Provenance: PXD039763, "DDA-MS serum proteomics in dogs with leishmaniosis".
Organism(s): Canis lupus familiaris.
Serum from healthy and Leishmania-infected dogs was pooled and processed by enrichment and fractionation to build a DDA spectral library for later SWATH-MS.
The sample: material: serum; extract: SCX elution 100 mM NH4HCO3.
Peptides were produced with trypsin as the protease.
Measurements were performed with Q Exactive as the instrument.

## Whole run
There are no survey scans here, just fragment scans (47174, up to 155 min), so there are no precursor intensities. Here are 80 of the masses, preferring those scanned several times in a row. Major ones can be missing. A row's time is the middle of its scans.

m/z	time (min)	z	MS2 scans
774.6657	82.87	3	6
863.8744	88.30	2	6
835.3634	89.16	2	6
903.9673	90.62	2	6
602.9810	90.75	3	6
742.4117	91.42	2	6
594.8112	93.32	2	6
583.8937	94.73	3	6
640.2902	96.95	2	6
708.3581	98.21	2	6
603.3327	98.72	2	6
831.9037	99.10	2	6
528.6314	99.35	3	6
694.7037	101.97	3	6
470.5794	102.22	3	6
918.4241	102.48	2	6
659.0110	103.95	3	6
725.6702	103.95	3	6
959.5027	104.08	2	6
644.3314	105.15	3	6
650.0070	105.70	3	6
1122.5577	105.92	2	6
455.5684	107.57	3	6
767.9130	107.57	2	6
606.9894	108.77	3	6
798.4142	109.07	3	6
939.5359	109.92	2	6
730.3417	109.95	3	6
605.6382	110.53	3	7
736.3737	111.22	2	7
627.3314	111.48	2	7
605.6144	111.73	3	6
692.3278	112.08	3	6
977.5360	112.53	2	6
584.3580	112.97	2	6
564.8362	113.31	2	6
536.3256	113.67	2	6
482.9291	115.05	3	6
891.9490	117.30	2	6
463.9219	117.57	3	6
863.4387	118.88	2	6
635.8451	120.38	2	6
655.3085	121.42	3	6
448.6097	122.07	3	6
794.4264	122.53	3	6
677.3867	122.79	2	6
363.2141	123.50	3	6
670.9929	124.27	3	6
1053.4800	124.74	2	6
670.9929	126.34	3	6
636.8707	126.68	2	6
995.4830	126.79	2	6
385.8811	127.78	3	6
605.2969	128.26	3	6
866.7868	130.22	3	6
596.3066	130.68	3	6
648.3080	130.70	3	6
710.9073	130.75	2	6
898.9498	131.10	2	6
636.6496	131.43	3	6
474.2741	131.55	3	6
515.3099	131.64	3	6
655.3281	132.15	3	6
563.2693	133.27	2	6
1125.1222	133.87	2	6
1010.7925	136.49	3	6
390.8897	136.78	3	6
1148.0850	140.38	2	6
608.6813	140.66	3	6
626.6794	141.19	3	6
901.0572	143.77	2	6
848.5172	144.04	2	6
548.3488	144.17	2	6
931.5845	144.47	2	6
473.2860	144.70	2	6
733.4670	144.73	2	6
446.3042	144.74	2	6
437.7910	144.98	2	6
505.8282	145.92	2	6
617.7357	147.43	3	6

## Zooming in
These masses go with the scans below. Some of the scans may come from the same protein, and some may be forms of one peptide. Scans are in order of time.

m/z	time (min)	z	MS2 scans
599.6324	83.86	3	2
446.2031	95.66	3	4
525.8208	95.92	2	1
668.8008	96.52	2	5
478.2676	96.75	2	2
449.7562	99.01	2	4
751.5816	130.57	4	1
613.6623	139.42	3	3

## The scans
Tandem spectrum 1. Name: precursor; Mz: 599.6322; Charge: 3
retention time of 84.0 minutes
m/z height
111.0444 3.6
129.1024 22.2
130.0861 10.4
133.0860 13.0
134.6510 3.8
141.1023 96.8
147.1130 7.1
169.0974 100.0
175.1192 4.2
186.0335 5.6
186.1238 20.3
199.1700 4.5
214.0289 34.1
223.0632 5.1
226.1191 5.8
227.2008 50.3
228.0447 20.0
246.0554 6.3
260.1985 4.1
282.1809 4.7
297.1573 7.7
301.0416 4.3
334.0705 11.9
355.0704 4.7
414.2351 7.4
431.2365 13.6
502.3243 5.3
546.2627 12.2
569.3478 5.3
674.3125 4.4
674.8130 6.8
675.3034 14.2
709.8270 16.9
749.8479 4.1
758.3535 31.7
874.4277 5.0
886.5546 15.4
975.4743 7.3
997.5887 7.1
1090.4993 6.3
Candidate: PALPAGAEDTAKEDAANR
P(correct): 99%
Also possible: -
Source protein: Gelsolin (GSN, A0A8I3P0N3)
Assigned peaks: 141.1023: a2 | 169.0974: b2 | 175.1192: y1 | 226.1191: internal-PAG | 282.1809: b3 | 297.1573: internal-PAGA | 431.2365: y4 | 546.2627: y5 | 674.3125: y13^2 | 674.8130: b14-H2O^2 | 675.3034: y6 | 709.8270: y14^2 | 749.8479: y15-NH3^2 | 758.3535: y15^2 | 874.4277: y8 | 975.4743: y9 | 1090.4993: y10

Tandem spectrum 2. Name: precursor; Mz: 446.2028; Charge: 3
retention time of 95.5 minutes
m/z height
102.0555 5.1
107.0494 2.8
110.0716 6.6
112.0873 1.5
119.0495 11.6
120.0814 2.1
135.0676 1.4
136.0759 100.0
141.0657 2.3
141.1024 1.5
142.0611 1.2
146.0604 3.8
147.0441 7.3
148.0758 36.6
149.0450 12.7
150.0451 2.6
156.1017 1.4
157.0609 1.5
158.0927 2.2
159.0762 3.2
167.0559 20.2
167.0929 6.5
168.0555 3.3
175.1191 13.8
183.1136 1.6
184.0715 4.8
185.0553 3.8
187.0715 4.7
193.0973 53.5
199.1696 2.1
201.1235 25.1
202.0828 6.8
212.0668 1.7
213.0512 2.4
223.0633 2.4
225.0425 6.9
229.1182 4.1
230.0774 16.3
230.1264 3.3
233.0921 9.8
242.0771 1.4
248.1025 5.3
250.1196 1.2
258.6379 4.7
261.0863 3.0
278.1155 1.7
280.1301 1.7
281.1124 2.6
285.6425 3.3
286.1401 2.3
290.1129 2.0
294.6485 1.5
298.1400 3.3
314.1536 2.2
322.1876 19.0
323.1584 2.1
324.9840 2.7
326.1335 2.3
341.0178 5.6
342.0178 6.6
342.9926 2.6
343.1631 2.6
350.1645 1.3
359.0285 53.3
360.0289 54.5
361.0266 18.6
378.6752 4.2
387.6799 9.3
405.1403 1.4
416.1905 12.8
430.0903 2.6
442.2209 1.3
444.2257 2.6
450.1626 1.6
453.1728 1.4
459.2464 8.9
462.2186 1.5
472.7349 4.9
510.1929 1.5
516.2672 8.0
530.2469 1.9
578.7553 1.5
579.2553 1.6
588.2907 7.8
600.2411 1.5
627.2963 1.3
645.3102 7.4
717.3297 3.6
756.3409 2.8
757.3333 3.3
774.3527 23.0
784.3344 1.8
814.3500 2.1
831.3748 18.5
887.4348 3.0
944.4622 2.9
Candidate: NYDIQYFSMR
P(correct): 60%
Also possible: -
Source protein: Arginase (ARG2, A0A8C0SBV9), if the peptide is right
Assigned peaks: 112.0873: imm(R-NH3) | 120.0814: imm(F) | 136.0759: imm(Y) | 158.0927: y1-NH3 | 175.1191: y1 | 250.1196: a2 | 261.0863: b2-NH3 | 278.1155: b2 | 343.1631: y5-H2O^2 | 416.1905: y6^2 | 472.7349: y7^2 | 530.2469: y8^2 | 814.3500: y6-NH3 | 831.3748: y6 | 944.4622: y7

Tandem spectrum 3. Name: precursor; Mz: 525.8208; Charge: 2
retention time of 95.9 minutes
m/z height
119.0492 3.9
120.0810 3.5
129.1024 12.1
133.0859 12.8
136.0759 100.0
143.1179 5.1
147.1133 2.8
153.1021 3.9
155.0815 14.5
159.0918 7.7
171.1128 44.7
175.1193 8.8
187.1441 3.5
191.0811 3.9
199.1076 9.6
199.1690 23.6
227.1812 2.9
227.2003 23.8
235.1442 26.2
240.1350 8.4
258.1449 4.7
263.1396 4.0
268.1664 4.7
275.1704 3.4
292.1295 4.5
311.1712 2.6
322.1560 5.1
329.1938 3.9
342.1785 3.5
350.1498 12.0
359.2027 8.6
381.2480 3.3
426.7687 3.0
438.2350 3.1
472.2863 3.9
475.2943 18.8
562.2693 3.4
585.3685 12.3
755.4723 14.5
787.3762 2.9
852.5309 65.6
Candidate: TPPGILLPSR
P(correct): 99%
Also possible: -
Source protein: Fibrinogen alpha chain (FGA, A0A8I3NBI4)
Assigned peaks: 171.1128: a2 | 175.1193: y1 | 199.1076: b2 | 268.1664: a3 | 342.1785: y3-NH3 | 359.2027: y3 | 381.2480: internal-PGIL | 426.7687: y8^2 | 472.2863: y4 | 475.2943: y9^2 | 585.3685: y5 | 755.4723: y7 | 852.5309: y8

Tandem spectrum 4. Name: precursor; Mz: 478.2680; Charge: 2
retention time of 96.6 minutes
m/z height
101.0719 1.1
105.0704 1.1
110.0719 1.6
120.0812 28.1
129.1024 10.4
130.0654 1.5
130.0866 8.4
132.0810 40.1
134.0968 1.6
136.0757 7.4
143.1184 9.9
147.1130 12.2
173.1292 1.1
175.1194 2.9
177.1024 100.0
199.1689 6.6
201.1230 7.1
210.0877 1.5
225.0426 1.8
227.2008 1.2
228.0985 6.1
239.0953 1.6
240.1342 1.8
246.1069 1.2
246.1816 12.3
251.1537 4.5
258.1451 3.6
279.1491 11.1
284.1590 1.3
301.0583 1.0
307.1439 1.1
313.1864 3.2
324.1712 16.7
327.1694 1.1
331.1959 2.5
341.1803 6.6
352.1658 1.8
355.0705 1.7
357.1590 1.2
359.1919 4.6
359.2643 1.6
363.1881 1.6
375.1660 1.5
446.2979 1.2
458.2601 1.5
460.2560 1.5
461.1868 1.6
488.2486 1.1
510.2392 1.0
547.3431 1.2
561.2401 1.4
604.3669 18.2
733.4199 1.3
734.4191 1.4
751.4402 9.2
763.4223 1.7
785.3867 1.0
Candidate: [Carbamidomethyl]-FFGTSIVK
P(correct): 90%
Also possible: -
Source protein: Fibrinogen alpha chain (FGA, A0A8I3NBI4)
Assigned peaks: 120.0812: imm(F) | 129.1024: y1-H2O | 130.0866: y1-NH3 | 147.1130: y1 | 173.1292: internal-SI-CO | 177.1024: a1 | 201.1230: internal-SI | 228.0985: internal-GTS-H2O | 246.1069: internal-GTS | 246.1816: y2 | 324.1712: a2 | 352.1658: b2 | 359.1919: internal-GTSI | 359.2643: y3 | 446.2979: y4 | 510.2392: b4 | 547.3431: y5 | 604.3669: y6 | 733.4199: y7-H2O | 751.4402: y7

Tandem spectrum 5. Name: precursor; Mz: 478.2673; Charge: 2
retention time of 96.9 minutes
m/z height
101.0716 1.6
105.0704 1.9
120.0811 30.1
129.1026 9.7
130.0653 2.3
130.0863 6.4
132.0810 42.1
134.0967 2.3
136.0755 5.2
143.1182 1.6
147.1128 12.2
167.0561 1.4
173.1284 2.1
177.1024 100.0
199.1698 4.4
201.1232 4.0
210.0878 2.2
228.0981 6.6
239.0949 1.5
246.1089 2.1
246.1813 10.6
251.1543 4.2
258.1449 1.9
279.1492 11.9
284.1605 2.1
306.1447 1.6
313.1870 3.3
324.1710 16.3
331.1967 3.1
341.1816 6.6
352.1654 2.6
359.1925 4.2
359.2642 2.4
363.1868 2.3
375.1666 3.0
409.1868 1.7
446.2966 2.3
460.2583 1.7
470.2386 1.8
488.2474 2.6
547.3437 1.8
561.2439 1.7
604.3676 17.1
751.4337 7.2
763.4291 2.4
The same precursor as scan 4 and at about the same time. Shared peaks include that scan's b2, y1, y2, y3, y4, y5, y6 and y7.
Candidate: [Carbamidomethyl]-FFGTSIVK
P(correct): 90%
Also possible: -
Source protein: Fibrinogen alpha chain (FGA, A0A8I3NBI4)
Assigned peaks: 120.0811: imm(F) | 129.1026: y1-H2O | 130.0863: y1-NH3 | 147.1128: y1 | 173.1284: internal-SI-CO | 177.1024: a1 | 201.1232: internal-SI | 228.0981: internal-GTS-H2O | 246.1089: internal-GTS | 246.1813: y2 | 306.1447: internal-FGT | 324.1710: a2 | 352.1654: b2 | 359.1925: internal-GTSI | 359.2642: y3 | 409.1868: b3 | 446.2966: y4 | 547.3437: y5 | 604.3676: y6 | 751.4337: y7

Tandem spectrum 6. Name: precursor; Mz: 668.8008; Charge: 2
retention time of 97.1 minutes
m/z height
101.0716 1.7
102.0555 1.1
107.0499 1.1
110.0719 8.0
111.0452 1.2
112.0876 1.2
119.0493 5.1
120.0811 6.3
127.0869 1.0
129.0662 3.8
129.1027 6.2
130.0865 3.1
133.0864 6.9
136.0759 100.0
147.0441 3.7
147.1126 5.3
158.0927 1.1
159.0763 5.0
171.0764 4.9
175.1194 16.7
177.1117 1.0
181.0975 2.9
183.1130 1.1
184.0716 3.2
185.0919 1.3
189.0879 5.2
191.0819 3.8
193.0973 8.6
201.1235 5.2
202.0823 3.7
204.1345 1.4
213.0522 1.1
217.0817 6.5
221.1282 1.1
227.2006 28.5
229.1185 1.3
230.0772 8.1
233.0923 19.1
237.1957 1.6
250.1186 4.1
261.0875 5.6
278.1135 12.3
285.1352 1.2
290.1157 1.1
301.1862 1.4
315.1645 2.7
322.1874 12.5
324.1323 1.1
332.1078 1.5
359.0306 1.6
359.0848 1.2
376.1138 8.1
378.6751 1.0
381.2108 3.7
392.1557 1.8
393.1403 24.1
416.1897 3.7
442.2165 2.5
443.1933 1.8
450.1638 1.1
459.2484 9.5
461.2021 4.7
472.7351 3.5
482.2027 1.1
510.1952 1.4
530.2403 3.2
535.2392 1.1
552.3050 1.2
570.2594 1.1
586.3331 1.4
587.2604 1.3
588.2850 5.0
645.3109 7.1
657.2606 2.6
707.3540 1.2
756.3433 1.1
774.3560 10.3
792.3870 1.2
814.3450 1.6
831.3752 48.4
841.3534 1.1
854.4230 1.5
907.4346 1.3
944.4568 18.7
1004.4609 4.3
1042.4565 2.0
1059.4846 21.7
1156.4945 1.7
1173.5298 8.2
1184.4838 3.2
Candidate: NYDIQYFSMR
P(correct): 60%
Also possible: -
Source protein: Arginase (ARG2, A0A8C0SBV9), if the peptide is right
Assigned peaks: 101.0716: imm(Q) | 112.0876: imm(R-NH3) | 120.0811: imm(F) | 136.0759: imm(Y) | 158.0927: y1-NH3 | 175.1194: y1 | 201.1235: internal-DI-CO | 229.1185: internal-DI | 250.1186: a2 | 261.0875: b2-NH3 | 278.1135: b2 | 376.1138: b3-NH3 | 393.1403: b3 | 416.1897: y6^2 | 472.7351: y7^2 | 530.2403: y8^2 | 814.3450: y6-NH3 | 831.3752: y6 | 944.4568: y7 | 1042.4565: y8-NH3 | 1059.4846: y8
Likely also present: TDDPDTFYSFK, 2+, precursor 668.29. Ions: 147.1126: y1 | 217.0817: b2 | 332.1078: b3 | 381.2108: y3 | 792.3870: y6 | 1004.4609: y8

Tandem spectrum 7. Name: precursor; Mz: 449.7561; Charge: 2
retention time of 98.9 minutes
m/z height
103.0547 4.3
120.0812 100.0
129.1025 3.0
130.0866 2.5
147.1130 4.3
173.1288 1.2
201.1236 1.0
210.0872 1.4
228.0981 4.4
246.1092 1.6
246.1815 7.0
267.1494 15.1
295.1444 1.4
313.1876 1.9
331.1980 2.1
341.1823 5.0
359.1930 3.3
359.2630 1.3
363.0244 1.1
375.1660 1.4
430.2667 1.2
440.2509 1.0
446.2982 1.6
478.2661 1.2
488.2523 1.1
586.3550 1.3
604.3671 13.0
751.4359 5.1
Relative to scan 5, this peptide measures about 57.02 Da lighter. Recurring here: that scan's y1, y2, y3, y4, y6 and y7. Moved by the same mass: that scan's b2 to 295.1444.
Candidate: FFGTSIVK
P(correct): 99%
Also possible: -
Source protein: Fibrinogen alpha chain (FGA, A0A8I3NBI4)
Assigned peaks: 120.0812: imm(F) | 129.1025: y1-H2O | 130.0866: y1-NH3 | 147.1130: y1 | 173.1288: internal-SI-CO | 201.1236: internal-SI | 228.0981: internal-GTS-H2O | 246.1092: internal-GTS | 246.1815: y2 | 267.1494: a2 | 295.1444: b2 | 359.1930: internal-GTSI | 359.2630: y3 | 446.2982: y4 | 586.3550: y6-H2O | 604.3671: y6 | 751.4359: y7

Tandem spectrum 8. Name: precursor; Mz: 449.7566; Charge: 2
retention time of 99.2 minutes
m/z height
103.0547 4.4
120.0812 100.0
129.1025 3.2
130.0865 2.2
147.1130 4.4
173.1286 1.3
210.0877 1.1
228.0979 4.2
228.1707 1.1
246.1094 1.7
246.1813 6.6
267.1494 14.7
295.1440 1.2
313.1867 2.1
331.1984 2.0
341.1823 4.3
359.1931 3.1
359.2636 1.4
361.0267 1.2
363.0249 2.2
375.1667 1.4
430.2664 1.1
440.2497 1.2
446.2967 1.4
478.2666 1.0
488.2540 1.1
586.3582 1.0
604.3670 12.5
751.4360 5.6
Same precursor as scan 7 and at about the same time. Recurring here: scan 7's b2, y1, y2, y3, y4, y6 and y7.
Candidate: FFGTSIVK
P(correct): 99%
Also possible: -
Source protein: Fibrinogen alpha chain (FGA, A0A8I3NBI4)
Assigned peaks: 120.0812: imm(F) | 129.1025: y1-H2O | 130.0865: y1-NH3 | 147.1130: y1 | 228.0979: internal-GTS-H2O | 228.1707: y2-H2O | 246.1094: internal-GTS | 246.1813: y2 | 267.1494: a2 | 295.1440: b2 | 359.1931: internal-GTSI | 359.2636: y3 | 446.2967: y4 | 586.3582: y6-H2O | 604.3670: y6 | 751.4360: y7

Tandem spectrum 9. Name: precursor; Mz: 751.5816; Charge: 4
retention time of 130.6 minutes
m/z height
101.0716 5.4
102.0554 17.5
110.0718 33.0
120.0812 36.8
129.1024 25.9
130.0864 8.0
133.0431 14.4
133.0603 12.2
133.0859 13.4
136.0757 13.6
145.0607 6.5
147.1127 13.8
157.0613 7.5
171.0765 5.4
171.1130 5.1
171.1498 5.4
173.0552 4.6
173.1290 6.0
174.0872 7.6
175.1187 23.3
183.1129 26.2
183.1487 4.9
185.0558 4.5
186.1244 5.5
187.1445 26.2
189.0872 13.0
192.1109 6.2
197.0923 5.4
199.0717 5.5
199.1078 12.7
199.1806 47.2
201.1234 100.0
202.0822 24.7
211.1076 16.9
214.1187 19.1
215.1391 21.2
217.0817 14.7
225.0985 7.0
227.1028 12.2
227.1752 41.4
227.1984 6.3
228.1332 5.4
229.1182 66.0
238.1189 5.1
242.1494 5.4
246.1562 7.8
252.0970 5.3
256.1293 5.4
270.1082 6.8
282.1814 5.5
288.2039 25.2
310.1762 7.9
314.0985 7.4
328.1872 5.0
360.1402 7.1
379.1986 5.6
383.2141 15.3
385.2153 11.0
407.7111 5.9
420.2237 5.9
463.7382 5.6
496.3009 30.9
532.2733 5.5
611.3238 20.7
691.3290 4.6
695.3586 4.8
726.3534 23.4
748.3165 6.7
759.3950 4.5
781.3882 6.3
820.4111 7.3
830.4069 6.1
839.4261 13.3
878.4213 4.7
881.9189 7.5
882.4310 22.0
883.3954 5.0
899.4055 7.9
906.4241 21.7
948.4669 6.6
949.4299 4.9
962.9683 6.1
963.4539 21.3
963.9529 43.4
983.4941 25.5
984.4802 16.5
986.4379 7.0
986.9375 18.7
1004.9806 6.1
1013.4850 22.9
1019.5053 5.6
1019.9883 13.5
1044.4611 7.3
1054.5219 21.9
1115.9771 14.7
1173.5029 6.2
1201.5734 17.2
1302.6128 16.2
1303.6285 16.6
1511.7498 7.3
Candidate: EVVNSEDGSDC[Carbamidomethyl]GDLSHTFAGSLDDLHAR
P(correct): 99%
Also possible: -
Source protein: Fibrinogen alpha chain (FGA, A0A8I3NBI4)
Assigned peaks: 102.0554: a1 | 110.0718: imm(H) | 120.0812: imm(F) | 133.0431: imm(C(cam)) | 175.1187: y1 | 192.1109: y3^2 | 201.1234: a2 | 211.1076: b2-H2O | 229.1182: b2 | 246.1562: y2 | 310.1762: b3-H2O | 328.1872: b3 | 383.2141: y3 | 420.2237: y7^2 | 463.7382: y8^2 | 496.3009: y4 | 611.3238: y5 | 726.3534: y6 | 820.4111: y15^2 | 839.4261: y7 | 906.4241: y17^2 | 983.4941: y9 | 986.4379: y18^2 | 1054.5219: y10 | 1115.9771: y21^2 | 1173.5029: y22^2 | 1201.5734: y11

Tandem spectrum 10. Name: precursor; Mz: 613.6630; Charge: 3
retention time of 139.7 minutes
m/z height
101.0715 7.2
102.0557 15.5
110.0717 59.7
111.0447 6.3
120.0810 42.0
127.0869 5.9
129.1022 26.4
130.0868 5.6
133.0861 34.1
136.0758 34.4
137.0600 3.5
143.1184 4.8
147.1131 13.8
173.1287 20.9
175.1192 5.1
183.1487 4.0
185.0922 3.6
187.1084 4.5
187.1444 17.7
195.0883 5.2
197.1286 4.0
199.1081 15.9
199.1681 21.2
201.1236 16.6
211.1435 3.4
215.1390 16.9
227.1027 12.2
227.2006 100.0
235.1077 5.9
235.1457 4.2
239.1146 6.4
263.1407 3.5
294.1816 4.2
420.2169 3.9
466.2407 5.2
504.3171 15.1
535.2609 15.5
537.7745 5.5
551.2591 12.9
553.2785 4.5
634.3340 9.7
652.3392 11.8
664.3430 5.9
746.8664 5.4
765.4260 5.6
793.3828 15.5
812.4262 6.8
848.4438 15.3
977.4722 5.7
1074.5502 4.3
Candidate: HTQVSVLPEGGETPLFK
P(correct): 99%
Also possible: -
Source protein: Gelsolin (GSN, A0A8I3P0N3)
Assigned peaks: 101.0715: imm(Q) | 102.0557: imm(E) | 110.0717: imm(H) | 120.0810: imm(F) | 129.1022: y1-H2O | 130.0868: y1-NH3 | 147.1131: y1 | 239.1146: b2 | 294.1816: y2 | 466.2407: b4 | 504.3171: y4 | 535.2609: b5-H2O | 537.7745: y10^2 | 553.2785: b5 | 634.3340: b6-H2O | 652.3392: b6 | 765.4260: b7 | 848.4438: y8 | 1074.5502: y10

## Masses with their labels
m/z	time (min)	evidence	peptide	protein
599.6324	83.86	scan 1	PALPAGAEDTAKEDAANR	GSN
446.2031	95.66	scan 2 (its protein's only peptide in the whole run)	NYDIQYFSMR (uncertain)	ARG2, if the peptide is right (rests on one peptide)
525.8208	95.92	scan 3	TPPGILLPSR	FGA
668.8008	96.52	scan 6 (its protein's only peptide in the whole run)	NYDIQYFSMR (uncertain)	ARG2, if the peptide is right (rests on one peptide)
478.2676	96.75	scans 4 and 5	[Carbamidomethyl]-FFGTSIVK	FGA
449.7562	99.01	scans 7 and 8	FFGTSIVK	FGA
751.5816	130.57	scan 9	EVVNSEDGSDC[Carbamidomethyl]GDLSHTFAGSLDDLHAR	FGA
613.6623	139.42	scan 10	HTQVSVLPEGGETPLFK	GSN

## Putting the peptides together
- Scans 1 and 10: 2 peptides of Gelsolin (GSN, A0A8I3P0N3). These scans cover residues 367-384 and 463-479 of its 871 residues.
- Scans 3, 4, 5, 7, 8 and 9: 3 peptides of Fibrinogen alpha chain (FGA, A0A8I3NBI4). These scans cover residues 531-558 and 565-582 of its 907 residues.